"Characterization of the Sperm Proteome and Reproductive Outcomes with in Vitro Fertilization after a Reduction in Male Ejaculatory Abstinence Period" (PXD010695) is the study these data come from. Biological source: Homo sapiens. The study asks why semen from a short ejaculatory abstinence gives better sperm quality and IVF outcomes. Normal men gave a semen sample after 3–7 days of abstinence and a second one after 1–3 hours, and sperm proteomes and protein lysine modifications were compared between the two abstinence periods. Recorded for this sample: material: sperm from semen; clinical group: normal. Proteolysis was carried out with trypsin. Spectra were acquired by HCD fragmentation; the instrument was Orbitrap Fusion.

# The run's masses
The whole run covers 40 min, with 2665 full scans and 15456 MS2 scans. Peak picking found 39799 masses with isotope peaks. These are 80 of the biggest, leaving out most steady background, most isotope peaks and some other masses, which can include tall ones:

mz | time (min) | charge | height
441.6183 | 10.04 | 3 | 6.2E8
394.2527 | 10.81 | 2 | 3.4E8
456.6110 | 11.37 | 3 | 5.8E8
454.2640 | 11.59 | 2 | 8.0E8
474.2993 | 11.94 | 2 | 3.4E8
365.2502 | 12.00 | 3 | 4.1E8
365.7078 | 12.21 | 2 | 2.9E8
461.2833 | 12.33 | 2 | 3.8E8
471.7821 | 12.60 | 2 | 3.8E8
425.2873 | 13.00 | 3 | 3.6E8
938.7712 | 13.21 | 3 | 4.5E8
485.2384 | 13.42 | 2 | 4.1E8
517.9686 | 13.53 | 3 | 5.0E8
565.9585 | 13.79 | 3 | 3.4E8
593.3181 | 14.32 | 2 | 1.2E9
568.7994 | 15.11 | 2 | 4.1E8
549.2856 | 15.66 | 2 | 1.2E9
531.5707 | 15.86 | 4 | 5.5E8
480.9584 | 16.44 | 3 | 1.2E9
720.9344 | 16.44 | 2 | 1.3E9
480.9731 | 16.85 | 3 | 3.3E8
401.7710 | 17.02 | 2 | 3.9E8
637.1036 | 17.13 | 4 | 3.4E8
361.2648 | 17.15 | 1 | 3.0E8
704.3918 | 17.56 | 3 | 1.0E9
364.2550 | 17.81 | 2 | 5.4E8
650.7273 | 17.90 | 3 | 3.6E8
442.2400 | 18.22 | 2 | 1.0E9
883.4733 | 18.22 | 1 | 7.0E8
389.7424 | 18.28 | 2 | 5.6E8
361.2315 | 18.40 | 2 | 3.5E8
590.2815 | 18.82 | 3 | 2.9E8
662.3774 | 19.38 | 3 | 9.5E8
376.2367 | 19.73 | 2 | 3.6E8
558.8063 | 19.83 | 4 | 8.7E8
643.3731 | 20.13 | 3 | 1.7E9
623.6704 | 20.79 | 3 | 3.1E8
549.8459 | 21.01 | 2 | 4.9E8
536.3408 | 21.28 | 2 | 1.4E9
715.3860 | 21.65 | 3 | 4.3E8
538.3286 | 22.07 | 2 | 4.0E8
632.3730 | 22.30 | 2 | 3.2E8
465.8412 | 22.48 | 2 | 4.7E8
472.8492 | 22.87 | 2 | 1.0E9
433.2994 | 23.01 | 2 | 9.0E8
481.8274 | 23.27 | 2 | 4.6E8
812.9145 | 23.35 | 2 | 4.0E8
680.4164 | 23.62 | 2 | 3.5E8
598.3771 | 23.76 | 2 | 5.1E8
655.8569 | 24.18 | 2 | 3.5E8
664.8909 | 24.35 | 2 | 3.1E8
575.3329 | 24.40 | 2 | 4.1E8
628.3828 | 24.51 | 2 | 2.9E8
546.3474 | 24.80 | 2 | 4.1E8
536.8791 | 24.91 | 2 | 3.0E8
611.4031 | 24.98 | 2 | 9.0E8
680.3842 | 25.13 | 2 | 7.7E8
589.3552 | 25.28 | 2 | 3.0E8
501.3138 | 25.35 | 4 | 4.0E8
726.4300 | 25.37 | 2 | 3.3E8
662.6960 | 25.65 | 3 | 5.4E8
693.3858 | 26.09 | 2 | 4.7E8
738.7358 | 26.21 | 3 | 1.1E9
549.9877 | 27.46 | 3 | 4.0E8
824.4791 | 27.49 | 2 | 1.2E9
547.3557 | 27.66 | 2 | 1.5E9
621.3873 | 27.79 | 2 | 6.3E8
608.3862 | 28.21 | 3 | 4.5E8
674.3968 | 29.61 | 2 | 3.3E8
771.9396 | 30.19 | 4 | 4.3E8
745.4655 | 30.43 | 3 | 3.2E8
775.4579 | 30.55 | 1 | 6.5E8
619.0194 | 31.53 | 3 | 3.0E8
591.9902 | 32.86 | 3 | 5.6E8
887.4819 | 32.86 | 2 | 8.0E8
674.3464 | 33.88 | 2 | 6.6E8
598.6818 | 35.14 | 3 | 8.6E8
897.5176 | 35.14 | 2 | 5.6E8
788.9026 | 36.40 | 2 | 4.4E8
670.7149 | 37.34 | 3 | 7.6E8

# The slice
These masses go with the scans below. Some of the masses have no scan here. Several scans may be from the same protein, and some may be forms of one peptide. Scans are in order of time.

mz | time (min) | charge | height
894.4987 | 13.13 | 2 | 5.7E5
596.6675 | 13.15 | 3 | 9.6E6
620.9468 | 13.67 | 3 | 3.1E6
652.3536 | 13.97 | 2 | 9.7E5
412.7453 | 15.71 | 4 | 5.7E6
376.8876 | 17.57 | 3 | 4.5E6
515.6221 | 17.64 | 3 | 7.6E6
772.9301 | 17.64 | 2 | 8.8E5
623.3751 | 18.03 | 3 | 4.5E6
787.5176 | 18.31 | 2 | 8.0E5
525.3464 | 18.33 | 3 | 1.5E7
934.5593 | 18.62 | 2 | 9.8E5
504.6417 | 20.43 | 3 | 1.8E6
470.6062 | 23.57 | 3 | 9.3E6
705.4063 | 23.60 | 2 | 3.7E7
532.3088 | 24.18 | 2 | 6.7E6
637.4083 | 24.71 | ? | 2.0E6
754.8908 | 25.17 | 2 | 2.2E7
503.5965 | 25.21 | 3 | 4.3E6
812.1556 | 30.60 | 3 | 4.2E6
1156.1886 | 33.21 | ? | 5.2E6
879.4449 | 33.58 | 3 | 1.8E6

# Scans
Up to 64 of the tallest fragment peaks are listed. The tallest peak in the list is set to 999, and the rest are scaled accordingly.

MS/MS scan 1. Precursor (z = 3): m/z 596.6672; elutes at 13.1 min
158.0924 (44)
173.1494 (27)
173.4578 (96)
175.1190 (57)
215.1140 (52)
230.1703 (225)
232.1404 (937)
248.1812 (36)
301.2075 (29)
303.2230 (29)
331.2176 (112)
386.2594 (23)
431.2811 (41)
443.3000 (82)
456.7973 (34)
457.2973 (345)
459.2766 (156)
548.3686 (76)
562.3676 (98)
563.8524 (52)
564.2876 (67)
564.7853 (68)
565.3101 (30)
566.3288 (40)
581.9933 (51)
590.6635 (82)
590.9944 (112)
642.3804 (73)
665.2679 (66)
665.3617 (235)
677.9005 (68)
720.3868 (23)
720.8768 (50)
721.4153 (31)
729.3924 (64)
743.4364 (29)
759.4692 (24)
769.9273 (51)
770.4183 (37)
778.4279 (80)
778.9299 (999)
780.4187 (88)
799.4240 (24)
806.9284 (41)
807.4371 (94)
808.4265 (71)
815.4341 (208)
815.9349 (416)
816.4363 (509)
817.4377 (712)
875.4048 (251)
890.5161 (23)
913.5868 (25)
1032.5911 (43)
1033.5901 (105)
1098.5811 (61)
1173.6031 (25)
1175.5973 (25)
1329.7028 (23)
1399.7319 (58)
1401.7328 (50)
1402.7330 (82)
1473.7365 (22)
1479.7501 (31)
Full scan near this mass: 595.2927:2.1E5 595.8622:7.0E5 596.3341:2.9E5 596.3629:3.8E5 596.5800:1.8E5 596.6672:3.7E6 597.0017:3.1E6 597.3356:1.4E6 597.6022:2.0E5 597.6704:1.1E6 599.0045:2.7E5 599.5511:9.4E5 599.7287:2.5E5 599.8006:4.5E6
Fragment ions:
158.0924	y1-NH3
175.1190	y1
215.1140	y2-NH3
230.1703	cleaved tag
232.1404	y2
303.2230	a1
331.2176	b1
431.2811	a2
457.2973	b4(2+)
459.2766	b2
562.3676	b6(2+)
590.6635	p-H2O(3+)
590.9944	p-NH3(3+)
642.3804	b7(2+)
665.2679	y6
665.3617	y10(2+)
677.9005	b8(2+)
720.3868	y11-H2O(2+)
720.8768	y11-NH3(2+)
721.4153	b9(2+)
729.3924	y11(2+)
769.9273	b10-H2O(2+)
770.4183	b10-NH3(2+)
778.9299	b10(2+)
807.4371	b11(2+)
875.4048	y8
913.5868	b4
1329.7028	y10
Call: (tmt)-TQPK(tmt)PIC(cam)ASDGR
How sure: 0.99

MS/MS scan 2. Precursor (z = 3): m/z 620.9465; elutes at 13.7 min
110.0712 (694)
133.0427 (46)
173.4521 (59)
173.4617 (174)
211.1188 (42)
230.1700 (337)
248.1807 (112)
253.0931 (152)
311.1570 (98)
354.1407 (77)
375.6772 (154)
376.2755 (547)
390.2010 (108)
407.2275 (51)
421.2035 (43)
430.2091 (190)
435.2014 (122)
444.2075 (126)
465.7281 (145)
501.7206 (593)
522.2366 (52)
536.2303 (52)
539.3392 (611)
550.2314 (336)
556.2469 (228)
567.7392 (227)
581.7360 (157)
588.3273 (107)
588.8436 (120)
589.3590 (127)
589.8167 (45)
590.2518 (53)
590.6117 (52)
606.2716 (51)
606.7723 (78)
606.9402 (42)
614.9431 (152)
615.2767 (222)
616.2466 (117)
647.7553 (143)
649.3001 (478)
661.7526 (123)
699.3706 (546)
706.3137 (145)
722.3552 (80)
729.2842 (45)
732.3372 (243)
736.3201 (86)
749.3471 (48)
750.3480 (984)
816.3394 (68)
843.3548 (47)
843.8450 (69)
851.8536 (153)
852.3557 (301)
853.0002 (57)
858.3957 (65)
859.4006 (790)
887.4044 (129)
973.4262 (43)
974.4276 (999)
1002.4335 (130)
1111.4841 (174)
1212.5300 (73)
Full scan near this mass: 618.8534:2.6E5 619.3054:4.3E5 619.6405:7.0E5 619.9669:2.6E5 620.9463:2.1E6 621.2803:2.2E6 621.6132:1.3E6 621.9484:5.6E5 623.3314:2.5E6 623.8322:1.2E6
Fragment ions:
110.0712	H immonium
133.0427	C(cam) immonium
230.1700	cleaved tag
253.0931	internal HD
354.1407	internal THD
376.2755	y1
390.2010	b1
435.2014	b5-H2O(2+)
444.2075	b5(2+)
501.7206	b6(2+)
522.2366	a2
539.3392	y2
550.2314	b2
556.2469	y6(2+)
581.7360	b7(2+)
606.7723	y7(2+)
614.9431	p-H2O(3+)
615.2767	p-NH3(3+)
649.3001	b3
661.7526	b8(2+)
699.3706	y3
722.3552	a4
732.3372	b4-H2O
736.3201	y9(2+)
750.3480	b4
859.4006	y4
887.4044	b5
974.4276	y5
1002.4335	b6
1111.4841	y6
1212.5300	y7
Call: (tmt)-C(cam)C(cam)VTHDC(cam)C(cam)YK(tmt)
How sure: 0.99

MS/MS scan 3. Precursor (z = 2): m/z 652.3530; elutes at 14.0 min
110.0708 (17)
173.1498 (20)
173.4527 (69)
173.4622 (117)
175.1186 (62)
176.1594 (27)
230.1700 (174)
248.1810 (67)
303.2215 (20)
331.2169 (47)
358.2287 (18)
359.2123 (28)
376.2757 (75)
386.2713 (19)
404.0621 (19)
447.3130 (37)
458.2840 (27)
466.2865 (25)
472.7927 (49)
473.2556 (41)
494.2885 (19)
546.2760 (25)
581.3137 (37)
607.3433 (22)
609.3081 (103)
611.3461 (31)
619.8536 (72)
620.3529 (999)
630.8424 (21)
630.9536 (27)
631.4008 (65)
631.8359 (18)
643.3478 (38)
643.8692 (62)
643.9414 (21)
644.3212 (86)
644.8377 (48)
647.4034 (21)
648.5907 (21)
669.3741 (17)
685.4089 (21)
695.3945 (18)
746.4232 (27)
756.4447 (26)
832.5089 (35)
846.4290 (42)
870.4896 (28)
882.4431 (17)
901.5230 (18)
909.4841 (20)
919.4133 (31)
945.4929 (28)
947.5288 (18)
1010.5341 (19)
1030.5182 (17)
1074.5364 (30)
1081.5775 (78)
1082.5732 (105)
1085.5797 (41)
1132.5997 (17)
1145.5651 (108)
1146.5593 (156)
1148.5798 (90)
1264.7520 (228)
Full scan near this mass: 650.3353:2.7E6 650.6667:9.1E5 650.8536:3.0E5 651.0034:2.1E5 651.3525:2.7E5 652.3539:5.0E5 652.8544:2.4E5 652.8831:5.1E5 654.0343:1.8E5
Fragment ions:
175.1186	y1
230.1700	cleaved tag
331.2169	a1
359.2123	b1
458.2840	b2
473.2556	y8(2+)
643.3478	p-H2O(2+)
685.4089	b4
756.4447	b5
846.4290	y7
870.4896	b6
945.4929	y8
1030.5182	b7
Call: (tmt)-EVVQANC(cam)VR
How sure: 0.90

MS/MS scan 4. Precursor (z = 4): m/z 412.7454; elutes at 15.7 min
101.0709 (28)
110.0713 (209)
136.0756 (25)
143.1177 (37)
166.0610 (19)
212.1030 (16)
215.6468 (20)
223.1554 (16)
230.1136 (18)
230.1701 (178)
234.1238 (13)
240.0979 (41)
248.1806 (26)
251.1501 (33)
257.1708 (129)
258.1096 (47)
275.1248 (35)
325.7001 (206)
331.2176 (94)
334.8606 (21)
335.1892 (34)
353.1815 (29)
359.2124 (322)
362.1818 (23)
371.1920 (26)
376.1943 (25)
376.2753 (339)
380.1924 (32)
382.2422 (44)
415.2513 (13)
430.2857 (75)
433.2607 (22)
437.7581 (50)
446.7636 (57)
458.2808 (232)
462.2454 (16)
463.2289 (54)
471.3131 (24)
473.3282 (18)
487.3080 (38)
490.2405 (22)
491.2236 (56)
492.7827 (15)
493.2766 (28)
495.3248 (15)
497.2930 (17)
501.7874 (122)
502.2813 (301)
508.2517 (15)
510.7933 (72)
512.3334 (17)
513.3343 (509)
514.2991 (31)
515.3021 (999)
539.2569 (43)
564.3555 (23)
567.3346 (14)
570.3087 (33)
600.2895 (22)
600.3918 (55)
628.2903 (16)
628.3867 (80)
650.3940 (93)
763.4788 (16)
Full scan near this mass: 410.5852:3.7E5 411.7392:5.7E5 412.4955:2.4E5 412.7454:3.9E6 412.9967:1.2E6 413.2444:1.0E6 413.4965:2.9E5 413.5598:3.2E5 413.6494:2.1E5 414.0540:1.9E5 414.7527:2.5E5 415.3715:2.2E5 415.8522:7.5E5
Fragment ions:
101.0709	Q immonium
110.0713	H immonium
223.1554	internal IH-CO
230.1136	internal QE-CO
230.1701	cleaved tag
240.0979	internal QE-H2O
251.1501	internal IH
257.1708	y2(2+)
258.1096	internal QE
275.1248	internal HH
325.7001	y3(2+)
331.2176	a1
353.1815	internal IQE-H2O
359.2124	b1
362.1818	internal EIH-H2O
371.1920	internal IQE
376.2753	y1
380.1924	internal EIH
382.2422	y4(2+)
430.2857	a2
437.7581	y5-H2O(2+)
446.7636	y5(2+)
458.2808	b2
487.3080	a3
495.3248	y2-H2O
497.2930	b3-H2O
501.7874	y6-H2O(2+)
502.2813	y6-NH3(2+)
508.2517	internal QEIH
510.7933	y6(2+)
513.3343	y2
515.3021	b3
567.3346	y7(2+)
600.3918	a4
628.3867	b4
650.3940	y3
763.4788	y4
Call: (tmt)-EVGIQEIHHK(tmt)
How sure: 0.99

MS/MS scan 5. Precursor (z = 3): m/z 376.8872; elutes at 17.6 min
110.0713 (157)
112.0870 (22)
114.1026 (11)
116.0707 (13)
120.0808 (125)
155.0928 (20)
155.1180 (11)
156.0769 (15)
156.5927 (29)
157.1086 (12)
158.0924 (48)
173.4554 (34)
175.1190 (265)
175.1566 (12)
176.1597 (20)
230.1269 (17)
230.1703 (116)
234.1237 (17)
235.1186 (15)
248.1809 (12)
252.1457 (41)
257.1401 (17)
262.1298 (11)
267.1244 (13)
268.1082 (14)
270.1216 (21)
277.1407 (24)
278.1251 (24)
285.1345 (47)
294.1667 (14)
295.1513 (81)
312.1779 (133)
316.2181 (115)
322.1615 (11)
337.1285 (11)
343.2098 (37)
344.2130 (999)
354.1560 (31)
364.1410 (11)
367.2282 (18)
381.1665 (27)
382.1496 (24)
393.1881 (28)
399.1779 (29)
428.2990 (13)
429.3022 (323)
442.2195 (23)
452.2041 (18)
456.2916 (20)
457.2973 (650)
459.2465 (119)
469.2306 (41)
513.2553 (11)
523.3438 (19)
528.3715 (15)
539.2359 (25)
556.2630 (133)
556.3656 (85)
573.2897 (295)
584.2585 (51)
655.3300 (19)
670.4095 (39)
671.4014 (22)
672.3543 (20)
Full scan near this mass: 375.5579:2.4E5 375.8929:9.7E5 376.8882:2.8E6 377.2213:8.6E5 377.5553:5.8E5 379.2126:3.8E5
Fragment ions:
110.0713	H immonium
112.0870	R-NH3 immonium
120.0808	F immonium
156.5927	y2(2+)
157.1086	y1-H2O
158.0924	y1-NH3
175.1190	y1
230.1269	y3(2+)
230.1703	cleaved tag
257.1401	internal FH-CO
285.1345	internal FH
294.1667	y2-H2O
295.1513	y2-NH3
312.1779	y2
316.2181	a1
344.2130	b1
399.1779	internal NFH
429.3022	a2
442.2195	y3-NH3
457.2973	b2
459.2465	y3
528.3715	a3
556.2630	y4-NH3
556.3656	b3
573.2897	y4
655.3300	y5-NH3
670.4095	b4
672.3543	y5
Call: (tmt)-NLVNFHR
How sure: 0.99

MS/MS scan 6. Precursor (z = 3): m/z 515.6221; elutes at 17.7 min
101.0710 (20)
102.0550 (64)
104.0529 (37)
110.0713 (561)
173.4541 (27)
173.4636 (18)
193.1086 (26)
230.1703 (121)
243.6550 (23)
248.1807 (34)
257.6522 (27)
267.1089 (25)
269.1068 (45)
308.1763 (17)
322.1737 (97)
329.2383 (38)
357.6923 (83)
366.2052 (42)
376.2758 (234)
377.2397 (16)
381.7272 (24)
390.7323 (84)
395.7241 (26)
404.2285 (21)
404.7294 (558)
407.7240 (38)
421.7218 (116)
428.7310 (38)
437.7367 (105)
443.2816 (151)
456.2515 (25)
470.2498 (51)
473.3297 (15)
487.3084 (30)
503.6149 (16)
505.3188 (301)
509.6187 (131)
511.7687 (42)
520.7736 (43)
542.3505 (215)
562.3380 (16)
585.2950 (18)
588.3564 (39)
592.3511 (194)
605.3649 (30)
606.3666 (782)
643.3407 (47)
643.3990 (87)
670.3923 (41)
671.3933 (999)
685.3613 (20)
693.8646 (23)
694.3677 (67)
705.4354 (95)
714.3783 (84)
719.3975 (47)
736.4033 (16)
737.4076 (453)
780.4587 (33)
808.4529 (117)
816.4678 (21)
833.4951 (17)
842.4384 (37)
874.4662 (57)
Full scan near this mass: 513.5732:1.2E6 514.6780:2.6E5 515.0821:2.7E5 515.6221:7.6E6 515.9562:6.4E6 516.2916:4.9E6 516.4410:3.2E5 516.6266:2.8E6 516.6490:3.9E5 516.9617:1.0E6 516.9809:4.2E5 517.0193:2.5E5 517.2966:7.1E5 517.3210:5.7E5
Fragment ions:
102.0550	E immonium
104.0529	M immonium
110.0713	H immonium
230.1703	cleaved tag
267.1089	internal EH
269.1068	internal HM
329.2383	b1
376.2758	y1
395.7241	b5-H2O(2+)
404.7294	b5(2+)
428.7310	y5-H2O(2+)
437.7367	y5(2+)
443.2816	b2
470.2498	b6(2+)
487.3084	y2-H2O
505.3188	y2
509.6187	p-H2O(3+)
511.7687	b7-H2O(2+)
520.7736	b7(2+)
542.3505	b3
585.2950	b8(2+)
588.3564	y3-H2O
606.3666	y3
643.3990	a4
671.3933	b4
719.3975	y4-H2O
737.4076	y4
780.4587	a5
808.4529	b5
874.4662	y5
Call: (tmt)-VNVEHMTEK(tmt)
How sure: 0.99
Probable co-eluting peptide: (tmt)-FHEAQLSEK(tmt), 3+, precursor 516.29. Ions: y3 592.3511, b3 643.3407, y4 705.4354, b4 714.3783, y5 833.4951, b5 842.4384

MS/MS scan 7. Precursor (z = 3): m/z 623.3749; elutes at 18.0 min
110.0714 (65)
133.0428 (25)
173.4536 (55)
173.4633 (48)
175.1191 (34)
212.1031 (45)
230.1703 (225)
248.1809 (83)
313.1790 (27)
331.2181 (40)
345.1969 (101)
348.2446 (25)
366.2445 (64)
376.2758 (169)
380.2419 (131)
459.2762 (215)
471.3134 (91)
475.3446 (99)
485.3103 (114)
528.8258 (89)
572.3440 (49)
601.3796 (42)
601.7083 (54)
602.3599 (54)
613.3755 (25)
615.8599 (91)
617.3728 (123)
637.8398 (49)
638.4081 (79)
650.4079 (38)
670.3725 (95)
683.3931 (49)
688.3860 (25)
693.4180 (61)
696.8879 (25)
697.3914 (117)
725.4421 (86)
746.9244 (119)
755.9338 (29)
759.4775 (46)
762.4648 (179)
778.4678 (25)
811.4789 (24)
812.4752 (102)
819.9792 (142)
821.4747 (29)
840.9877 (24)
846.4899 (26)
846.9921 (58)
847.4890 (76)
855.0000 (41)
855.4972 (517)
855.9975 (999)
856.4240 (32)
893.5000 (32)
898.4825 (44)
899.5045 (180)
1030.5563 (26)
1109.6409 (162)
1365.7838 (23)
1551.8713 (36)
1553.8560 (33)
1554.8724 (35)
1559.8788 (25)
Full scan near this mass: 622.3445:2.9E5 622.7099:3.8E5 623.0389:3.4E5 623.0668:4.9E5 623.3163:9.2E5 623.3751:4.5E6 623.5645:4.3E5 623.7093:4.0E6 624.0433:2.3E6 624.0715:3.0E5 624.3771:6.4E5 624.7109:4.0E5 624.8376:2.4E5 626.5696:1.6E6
Fragment ions:
230.1703	cleaved tag
345.1969	b1
376.2758	y1
380.2419	b3(2+)
475.3446	y2
485.3103	b5(2+)
528.8258	b6(2+)
572.3440	b7(2+)
615.8599	b8(2+)
617.3728	p-H2O(3+)
638.4081	y3
688.3860	b9-H2O(2+)
697.3914	b9(2+)
725.4421	y4
746.9244	b10(2+)
759.4775	b3
762.4648	y10(2+)
812.4752	y5
899.5045	y6
1109.6409	y8
Call: (tmt)-N(deam)GK(tmt)PISSSYVK(tmt)
How sure: 0.99

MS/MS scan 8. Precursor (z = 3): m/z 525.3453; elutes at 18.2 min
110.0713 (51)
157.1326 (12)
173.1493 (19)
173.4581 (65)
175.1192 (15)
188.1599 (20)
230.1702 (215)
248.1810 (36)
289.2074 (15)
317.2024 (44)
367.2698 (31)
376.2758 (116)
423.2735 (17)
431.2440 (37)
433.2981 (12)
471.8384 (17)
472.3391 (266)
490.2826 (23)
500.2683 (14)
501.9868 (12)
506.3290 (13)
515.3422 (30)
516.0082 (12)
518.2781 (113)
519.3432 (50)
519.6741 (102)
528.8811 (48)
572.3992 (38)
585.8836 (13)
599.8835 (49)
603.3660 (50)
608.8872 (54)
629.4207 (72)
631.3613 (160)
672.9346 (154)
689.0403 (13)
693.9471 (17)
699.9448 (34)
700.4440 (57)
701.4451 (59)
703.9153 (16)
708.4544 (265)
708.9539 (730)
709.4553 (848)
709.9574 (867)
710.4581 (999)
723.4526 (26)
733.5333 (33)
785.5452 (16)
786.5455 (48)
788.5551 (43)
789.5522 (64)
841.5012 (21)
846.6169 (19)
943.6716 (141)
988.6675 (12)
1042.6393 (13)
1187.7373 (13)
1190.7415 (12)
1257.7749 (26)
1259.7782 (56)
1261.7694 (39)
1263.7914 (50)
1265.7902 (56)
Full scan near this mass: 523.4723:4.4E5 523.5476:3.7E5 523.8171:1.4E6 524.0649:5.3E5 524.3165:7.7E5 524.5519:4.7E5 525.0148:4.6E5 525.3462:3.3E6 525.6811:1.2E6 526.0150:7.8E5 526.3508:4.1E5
Fragment ions:
230.1702	cleaved tag
289.2074	a1
317.2024	b1
367.2698	y2(2+)
376.2758	y1
431.2440	b2
472.3391	y4(2+)
490.2826	a3
500.2683	b3-H2O
518.2781	b3
519.3432	p-H2O(3+)
519.6741	p-NH3(3+)
528.8811	y5(2+)
572.3992	y6(2+)
599.8835	b7(2+)
603.3660	a4
629.4207	y7(2+)
631.3613	b4
733.5333	y2
841.5012	b6
846.6169	y3
943.6716	y4
Call: (tmt)-SNSLPIK(tmt)K(tmt)
How sure: 0.99

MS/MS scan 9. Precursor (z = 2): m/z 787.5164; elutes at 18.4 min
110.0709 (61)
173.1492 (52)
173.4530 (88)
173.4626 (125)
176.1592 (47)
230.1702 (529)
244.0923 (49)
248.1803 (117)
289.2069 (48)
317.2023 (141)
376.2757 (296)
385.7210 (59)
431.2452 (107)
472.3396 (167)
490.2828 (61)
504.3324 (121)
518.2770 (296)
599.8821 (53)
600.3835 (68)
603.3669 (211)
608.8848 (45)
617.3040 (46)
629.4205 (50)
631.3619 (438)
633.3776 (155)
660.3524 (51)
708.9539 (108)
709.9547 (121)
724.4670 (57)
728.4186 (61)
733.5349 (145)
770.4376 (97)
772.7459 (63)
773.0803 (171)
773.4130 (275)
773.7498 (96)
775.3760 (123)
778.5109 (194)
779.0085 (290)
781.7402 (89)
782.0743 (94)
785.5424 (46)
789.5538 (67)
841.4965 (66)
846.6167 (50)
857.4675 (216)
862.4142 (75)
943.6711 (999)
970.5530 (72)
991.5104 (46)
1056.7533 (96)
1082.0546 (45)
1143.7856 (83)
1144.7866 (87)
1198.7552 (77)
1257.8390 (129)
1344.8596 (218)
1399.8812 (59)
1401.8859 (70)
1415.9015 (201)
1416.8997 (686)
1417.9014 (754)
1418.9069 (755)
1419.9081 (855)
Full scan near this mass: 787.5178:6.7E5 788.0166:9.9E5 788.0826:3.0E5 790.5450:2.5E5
The same neutral mass as scan 8, in a different charge state and at about the same time. The peaks in common include that scan's b6, b7(2+), y1, y2, y3, y4, y4(2+) and y7(2+).
Fragment ions:
230.1702	cleaved tag
289.2069	a1
317.2023	b1
376.2757	y1
431.2452	b2
472.3396	y4(2+)
490.2828	a3
518.2770	b3
599.8821	b7(2+)
600.3835	b7(2+) isotope
603.3669	a4
629.4205	y7(2+)
631.3619	b4
728.4186	b5
733.5349	y2
778.5109	p-H2O(2+)
779.0085	p-NH3(2+)
841.4965	b6
846.6167	y3
943.6711	y4
1056.7533	y5
1143.7856	y6
1144.7866	y6 isotope
1198.7552	b7
1257.8390	y7
Call: (tmt)-SNSLPIK(tmt)K(tmt)
How sure: 0.99

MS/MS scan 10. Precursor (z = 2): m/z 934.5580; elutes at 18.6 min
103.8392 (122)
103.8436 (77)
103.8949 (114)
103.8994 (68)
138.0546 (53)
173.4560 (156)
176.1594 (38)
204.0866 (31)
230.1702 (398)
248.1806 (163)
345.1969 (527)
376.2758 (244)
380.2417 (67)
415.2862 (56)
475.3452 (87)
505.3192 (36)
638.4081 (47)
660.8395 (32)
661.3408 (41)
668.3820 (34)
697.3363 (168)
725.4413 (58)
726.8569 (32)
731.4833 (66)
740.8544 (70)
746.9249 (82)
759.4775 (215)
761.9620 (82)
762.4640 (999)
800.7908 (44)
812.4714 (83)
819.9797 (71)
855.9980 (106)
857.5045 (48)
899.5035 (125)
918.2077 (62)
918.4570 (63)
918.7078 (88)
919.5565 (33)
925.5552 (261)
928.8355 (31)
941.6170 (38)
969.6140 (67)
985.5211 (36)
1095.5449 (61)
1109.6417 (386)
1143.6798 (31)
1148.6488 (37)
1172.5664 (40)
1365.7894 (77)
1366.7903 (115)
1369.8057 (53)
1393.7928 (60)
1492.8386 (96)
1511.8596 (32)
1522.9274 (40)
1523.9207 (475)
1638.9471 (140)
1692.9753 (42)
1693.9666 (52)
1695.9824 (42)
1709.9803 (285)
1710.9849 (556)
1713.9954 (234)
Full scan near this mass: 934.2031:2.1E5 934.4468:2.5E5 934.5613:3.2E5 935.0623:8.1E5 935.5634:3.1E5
Same neutral mass as scan 7, in a different charge state. Shared peaks include that scan's y1, y2, y3, y4, y5, y6, y8 and y10(2+).
Fragment ions:
230.1702	cleaved tag
345.1969	b1
376.2758	y1
415.2862	internal GK(tmt)
475.3452	y2
638.4081	y3
725.4413	y4
731.4833	a3
746.9249	b10(2+)
759.4775	b3
762.4640	y10(2+)
812.4714	y5
899.5035	y6
925.5552	p-H2O(2+)
941.6170	a5
969.6140	b5
1109.6417	y8
1143.6798	b7
1492.8386	b10
1523.9207	y10
Call: (tmt)-N(deam)GK(tmt)PISSSYVK(tmt)
How sure: 0.99

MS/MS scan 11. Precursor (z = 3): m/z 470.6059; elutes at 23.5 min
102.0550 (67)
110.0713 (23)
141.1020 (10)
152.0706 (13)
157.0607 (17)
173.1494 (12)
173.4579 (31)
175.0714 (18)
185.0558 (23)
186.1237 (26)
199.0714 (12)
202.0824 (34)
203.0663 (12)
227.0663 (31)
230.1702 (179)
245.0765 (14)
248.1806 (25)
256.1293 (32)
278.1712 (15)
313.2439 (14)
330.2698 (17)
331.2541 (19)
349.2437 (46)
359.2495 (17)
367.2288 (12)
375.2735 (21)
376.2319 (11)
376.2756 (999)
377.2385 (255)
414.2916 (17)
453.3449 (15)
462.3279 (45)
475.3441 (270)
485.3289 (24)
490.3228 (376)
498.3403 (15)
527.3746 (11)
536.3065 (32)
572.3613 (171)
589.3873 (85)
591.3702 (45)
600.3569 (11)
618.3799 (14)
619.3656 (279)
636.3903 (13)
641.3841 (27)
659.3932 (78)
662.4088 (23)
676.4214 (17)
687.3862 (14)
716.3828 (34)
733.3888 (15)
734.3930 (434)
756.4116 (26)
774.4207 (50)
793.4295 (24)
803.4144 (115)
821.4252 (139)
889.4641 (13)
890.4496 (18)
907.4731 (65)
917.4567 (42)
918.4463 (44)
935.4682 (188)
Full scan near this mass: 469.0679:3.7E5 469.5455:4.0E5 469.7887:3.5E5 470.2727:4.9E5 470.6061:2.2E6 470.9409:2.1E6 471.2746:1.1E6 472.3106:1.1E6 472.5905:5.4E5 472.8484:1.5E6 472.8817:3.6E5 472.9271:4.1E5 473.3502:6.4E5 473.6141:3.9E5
Fragment ions:
102.0550	E immonium
175.0714	internal DS-CO
185.0558	internal DS-H2O
202.0824	internal SN
203.0663	internal DS
227.0663	internal ED-H2O
230.1702	cleaved tag
245.0765	internal ED
349.2437	a1
359.2495	y1-NH3
376.2756	y1
377.2385	b1
462.3279	a2
475.3441	y2
490.3228	b2
572.3613	y3-NH3
589.3873	y3
591.3702	a3
619.3656	b3
659.3932	y4-NH3
676.4214	y4
716.3828	b4-H2O
734.3930	b4
774.4207	y5-NH3
793.4295	a5
803.4144	b5-H2O
821.4252	b5
907.4731	a6
917.4567	b6-H2O
918.4463	b6-NH3
935.4682	b6
Call: (tmt)-FLEDSNVK(tmt)
How sure: 0.99

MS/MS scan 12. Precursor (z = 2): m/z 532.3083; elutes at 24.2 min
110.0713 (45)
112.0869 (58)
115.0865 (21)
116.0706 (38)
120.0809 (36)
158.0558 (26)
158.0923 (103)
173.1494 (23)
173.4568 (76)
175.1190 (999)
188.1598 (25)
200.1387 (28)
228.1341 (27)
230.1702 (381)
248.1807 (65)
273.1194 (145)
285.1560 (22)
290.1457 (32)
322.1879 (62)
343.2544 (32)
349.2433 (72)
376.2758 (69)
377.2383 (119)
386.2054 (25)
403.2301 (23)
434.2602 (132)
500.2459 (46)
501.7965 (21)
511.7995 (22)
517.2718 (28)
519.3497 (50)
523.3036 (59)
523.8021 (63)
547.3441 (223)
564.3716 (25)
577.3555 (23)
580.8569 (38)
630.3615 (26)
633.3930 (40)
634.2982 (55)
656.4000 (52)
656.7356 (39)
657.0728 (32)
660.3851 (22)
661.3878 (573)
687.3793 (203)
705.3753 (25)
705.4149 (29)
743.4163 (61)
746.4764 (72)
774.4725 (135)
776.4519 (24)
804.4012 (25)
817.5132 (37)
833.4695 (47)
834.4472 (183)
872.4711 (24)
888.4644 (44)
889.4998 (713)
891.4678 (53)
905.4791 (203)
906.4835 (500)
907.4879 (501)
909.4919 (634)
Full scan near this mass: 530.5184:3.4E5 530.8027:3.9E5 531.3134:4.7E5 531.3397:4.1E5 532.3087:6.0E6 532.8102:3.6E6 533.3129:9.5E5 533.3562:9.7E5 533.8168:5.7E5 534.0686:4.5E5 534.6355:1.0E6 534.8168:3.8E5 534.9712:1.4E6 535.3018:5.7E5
Fragment ions:
112.0869	R-NH3 immonium
120.0809	F immonium
158.0923	y1-NH3
175.1190	y1
200.1387	internal LN-CO
228.1341	internal LN
230.1702	cleaved tag
273.1194	y2-NH3
285.1560	internal GLN
290.1457	y2
349.2433	a1
377.2383	b1
386.2054	y3-NH3
403.2301	y3
434.2602	b2
500.2459	y4-NH3
517.2718	y4
519.3497	a3
523.3036	p-H2O(2+)
523.8021	p-H2O(2+) isotope
547.3441	b3
630.3615	y5
633.3930	a4
661.3878	b4
687.3793	y6
746.4764	a5
774.4725	b5
872.4711	b6-NH3
889.4998	b6
Call: (tmt)-FGLNIDR
How sure: 0.99

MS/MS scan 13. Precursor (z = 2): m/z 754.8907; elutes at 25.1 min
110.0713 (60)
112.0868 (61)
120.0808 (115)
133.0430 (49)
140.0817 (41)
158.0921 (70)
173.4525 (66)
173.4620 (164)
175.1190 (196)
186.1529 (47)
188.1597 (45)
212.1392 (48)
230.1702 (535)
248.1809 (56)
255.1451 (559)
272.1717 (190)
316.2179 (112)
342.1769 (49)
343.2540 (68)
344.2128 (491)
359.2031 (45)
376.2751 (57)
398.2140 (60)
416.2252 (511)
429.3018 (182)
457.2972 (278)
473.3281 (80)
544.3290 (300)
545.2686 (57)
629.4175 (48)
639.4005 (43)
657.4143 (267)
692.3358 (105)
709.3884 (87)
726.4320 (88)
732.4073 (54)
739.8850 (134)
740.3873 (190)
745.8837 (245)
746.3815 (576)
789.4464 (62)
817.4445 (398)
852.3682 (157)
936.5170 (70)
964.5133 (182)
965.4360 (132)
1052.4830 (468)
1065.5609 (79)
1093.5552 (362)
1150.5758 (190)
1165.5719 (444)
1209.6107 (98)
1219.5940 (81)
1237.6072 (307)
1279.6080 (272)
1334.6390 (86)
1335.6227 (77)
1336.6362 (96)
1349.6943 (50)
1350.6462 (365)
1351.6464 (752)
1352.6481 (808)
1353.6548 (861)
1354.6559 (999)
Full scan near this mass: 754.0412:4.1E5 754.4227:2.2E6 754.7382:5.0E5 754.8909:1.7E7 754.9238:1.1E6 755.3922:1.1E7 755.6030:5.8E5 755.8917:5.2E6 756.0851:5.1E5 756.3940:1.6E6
Fragment ions:
112.0868	R-NH3 immonium
120.0808	F immonium
133.0430	C(cam) immonium
158.0921	y1-NH3
175.1190	y1
230.1702	cleaved tag
255.1451	y2-NH3
272.1717	y2
316.2179	a1
342.1769	y3-NH3
344.2128	b1
359.2031	y3
398.2140	y4-H2O
416.2252	y4
429.3018	a2
457.2972	b2
544.3290	b3
545.2686	y5
629.4175	a4
639.4005	b4-H2O
657.4143	b4
692.3358	y6
745.8837	p-H2O(2+)
746.3815	p-NH3(2+)
789.4464	a5
817.4445	b5
852.3682	y7
936.5170	a6
964.5133	b6
1052.4830	y9
1065.5609	a7
1093.5552	b7
1150.5758	b8
1165.5719	y10
1209.6107	a9
1219.5940	b9-H2O
1237.6072	b9
Call: (tmt)-NLSLC(cam)FEGSPR
How sure: 0.99

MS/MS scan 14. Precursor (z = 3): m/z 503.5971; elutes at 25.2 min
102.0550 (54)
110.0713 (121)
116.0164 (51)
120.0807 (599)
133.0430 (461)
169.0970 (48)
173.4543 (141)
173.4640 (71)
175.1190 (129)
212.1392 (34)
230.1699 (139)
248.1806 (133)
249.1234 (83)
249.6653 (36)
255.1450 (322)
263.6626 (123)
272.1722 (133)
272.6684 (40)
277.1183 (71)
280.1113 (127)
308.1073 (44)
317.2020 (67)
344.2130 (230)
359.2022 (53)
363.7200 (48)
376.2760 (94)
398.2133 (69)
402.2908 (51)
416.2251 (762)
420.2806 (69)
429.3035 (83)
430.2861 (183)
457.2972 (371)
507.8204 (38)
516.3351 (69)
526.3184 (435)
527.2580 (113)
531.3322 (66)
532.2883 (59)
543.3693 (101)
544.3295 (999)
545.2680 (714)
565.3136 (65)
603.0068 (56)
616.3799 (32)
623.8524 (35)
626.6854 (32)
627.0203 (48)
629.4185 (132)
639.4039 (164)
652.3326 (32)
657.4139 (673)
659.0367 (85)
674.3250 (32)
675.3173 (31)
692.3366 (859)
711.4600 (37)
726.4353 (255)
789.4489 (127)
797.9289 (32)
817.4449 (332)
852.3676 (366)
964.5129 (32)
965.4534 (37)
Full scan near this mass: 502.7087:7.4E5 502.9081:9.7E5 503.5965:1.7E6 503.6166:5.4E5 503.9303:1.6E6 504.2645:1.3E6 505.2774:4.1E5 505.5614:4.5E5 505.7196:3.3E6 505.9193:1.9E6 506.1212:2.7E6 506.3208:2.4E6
The same neutral mass as scan 13, in a different charge state and at about the same time. Recurring here: scan 13's b6, y1, y2, y3, y4, y5, y6 and y7.
Fragment ions:
102.0550	E immonium
120.0807	F immonium
133.0430	C(cam) immonium
175.1190	y1
230.1699	cleaved tag
249.1234	internal FE-CO
255.1450	y2-NH3
272.1722	y2
277.1183	internal FE
280.1113	internal C(cam)F-CO
308.1073	internal C(cam)F
344.2130	b1
359.2022	y3
398.2133	y4-H2O
416.2251	y4
429.3035	a2
457.2972	b2
516.3351	a3
526.3184	b3-H2O
527.2580	y5-H2O
544.3295	b3
545.2680	y5
629.4185	a4
639.4039	b4-H2O
657.4139	b4
674.3250	y6-H2O
692.3366	y6
789.4489	a5
817.4449	b5
852.3676	y7
964.5129	b6
965.4534	y8
Call: (tmt)-NLSLC(cam)FEGSPR
How sure: 0.99

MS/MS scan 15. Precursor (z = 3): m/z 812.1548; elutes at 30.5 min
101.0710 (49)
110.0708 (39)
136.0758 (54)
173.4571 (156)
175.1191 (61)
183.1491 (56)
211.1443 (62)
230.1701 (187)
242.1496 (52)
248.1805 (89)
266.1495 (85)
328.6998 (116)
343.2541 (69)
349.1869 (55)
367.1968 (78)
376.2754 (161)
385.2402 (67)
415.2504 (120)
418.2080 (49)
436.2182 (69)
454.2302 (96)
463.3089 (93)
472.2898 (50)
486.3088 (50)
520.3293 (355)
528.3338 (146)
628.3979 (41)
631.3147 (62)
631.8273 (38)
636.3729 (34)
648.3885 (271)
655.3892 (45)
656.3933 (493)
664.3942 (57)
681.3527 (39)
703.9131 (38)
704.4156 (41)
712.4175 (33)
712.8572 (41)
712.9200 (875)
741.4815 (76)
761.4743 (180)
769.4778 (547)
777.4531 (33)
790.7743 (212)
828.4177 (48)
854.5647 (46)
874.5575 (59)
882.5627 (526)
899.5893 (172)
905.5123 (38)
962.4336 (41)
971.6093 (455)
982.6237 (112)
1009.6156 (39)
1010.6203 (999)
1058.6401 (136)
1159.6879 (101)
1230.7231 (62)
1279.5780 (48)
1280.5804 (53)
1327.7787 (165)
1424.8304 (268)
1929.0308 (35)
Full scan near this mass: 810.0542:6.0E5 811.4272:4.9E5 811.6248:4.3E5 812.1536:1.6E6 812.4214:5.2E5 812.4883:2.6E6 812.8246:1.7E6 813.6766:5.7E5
Fragment ions:
101.0710	Q immonium
183.1491	internal PL-CO
211.1443	internal PL
230.1701	cleaved tag
242.1496	internal QI
266.1495	internal PPA
367.1968	internal PPAT
376.2754	y1
415.2504	b2
454.2302	internal PPATS
463.3089	y2
486.3088	y7(2+)
520.3293	y3
528.3338	b3
628.3979	a4
636.3729	y16(3+)
648.3885	y4
655.3892	y11-H2O(2+)
656.3933	b4
664.3942	y11(2+)
703.9131	y12-H2O(2+)
704.4156	y12-H2O(2+) isotope
712.9200	y12(2+)
741.4815	a5
761.4743	y5
769.4778	b5
854.5647	a6
874.5575	y6
882.5627	b6
971.6093	y7
982.6237	a7
1010.6203	b7
1058.6401	y8
1159.6879	y9
1230.7231	y10
1327.7787	y11
1424.8304	y12
Call: (tmt)-GQIQLLQPPATSPLLQGSK(tmt)
How sure: 0.99

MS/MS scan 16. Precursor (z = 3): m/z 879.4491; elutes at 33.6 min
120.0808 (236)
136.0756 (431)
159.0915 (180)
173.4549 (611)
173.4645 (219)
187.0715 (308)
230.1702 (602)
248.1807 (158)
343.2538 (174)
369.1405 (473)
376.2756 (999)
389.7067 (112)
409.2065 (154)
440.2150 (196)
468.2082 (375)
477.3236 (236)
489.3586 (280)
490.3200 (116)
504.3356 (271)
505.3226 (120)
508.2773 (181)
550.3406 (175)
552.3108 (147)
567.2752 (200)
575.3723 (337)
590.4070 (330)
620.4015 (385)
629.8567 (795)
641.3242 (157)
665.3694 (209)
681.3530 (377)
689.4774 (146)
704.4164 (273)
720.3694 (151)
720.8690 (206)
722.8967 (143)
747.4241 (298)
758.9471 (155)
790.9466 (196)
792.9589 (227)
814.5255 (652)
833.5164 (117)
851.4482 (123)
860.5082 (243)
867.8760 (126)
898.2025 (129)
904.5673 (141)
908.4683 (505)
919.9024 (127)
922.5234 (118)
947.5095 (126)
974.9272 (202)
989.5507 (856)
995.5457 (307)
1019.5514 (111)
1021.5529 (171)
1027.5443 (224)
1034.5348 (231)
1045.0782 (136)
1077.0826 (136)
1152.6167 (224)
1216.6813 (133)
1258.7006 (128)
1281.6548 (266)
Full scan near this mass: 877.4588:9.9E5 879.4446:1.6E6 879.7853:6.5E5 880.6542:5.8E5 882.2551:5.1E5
Fragment ions:
120.0808	F immonium
136.0756	Y immonium
159.0915	W immonium
230.1702	cleaved tag
343.2538	b1
376.2756	y1
504.3356	y2
575.3723	y3
704.4164	y4
747.4241	b4
860.5082	b5
947.5095	y6
989.5507	b6
1034.5348	y7
1152.6167	b7
1281.6548	b8
Call: (tmt)-IVSW(diox)LEYESSFSNEEAQK(tmt)
How sure: 0.85

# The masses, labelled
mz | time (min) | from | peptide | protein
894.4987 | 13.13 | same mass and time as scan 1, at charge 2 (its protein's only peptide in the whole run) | (tmt)-TQPK(tmt)PIC(cam)ASDGR | SMOC1 (rests on one peptide)
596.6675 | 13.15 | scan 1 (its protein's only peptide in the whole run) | (tmt)-TQPK(tmt)PIC(cam)ASDGR | SMOC1 (rests on one peptide)
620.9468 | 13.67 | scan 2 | (tmt)-C(cam)C(cam)VTHDC(cam)C(cam)YK(tmt) | PLA2G2A
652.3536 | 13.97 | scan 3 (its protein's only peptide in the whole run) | (tmt)-EVVQANC(cam)VR | EEIG2 (rests on one peptide)
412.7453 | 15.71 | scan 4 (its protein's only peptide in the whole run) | (tmt)-EVGIQEIHHK(tmt) | ELP3 (rests on one peptide)
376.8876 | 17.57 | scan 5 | (tmt)-NLVNFHR | PLA2G2A
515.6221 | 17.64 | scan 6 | (tmt)-VNVEHMTEK(tmt) | PFKL
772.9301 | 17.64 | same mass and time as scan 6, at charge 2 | (tmt)-VNVEHMTEK(tmt) | PFKL
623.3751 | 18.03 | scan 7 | (tmt)-N(deam)GK(tmt)PISSSYVK(tmt) | PFKL
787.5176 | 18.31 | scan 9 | (tmt)-SNSLPIK(tmt)K(tmt) | CLMN
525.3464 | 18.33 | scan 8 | (tmt)-SNSLPIK(tmt)K(tmt) | CLMN
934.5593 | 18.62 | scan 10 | (tmt)-N(deam)GK(tmt)PISSSYVK(tmt) | PFKL
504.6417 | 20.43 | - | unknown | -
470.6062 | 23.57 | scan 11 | (tmt)-FLEDSNVK(tmt) | CLMN
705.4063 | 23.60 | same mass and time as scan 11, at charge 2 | (tmt)-FLEDSNVK(tmt) | CLMN
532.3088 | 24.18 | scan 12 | (tmt)-FGLNIDR | NDUFS5
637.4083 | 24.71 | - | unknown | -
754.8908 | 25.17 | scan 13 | (tmt)-NLSLC(cam)FEGSPR | CLMN
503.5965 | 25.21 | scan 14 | (tmt)-NLSLC(cam)FEGSPR | CLMN
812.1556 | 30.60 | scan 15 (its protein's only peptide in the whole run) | (tmt)-GQIQLLQPPATSPLLQGSK(tmt) | SPATA32 (rests on one peptide)
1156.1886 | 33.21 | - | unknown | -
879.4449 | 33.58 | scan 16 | (tmt)-IVSW(diox)LEYESSFSNEEAQK(tmt) | FKBP4

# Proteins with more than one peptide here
- Scans 2 and 5: 2 peptides of Phospholipase A2, membrane associated (PLA2G2A, P14555). These scans cover residues 21-27 and 63-72 of its 144 residues.
- Scans 6, 7 and 10: 2 peptides of ATP-dependent 6-phosphofructokinase, liver type (PFKL, P17858). These scans cover residues 270-280 and 606-614 of its 780 residues.
- Scans 8, 9, 11, 13 and 14: 3 peptides of Calmin (CLMN, Q96JQ2). These scans cover residues 103-110, 417-424 and 441-451 of its 1002 residues.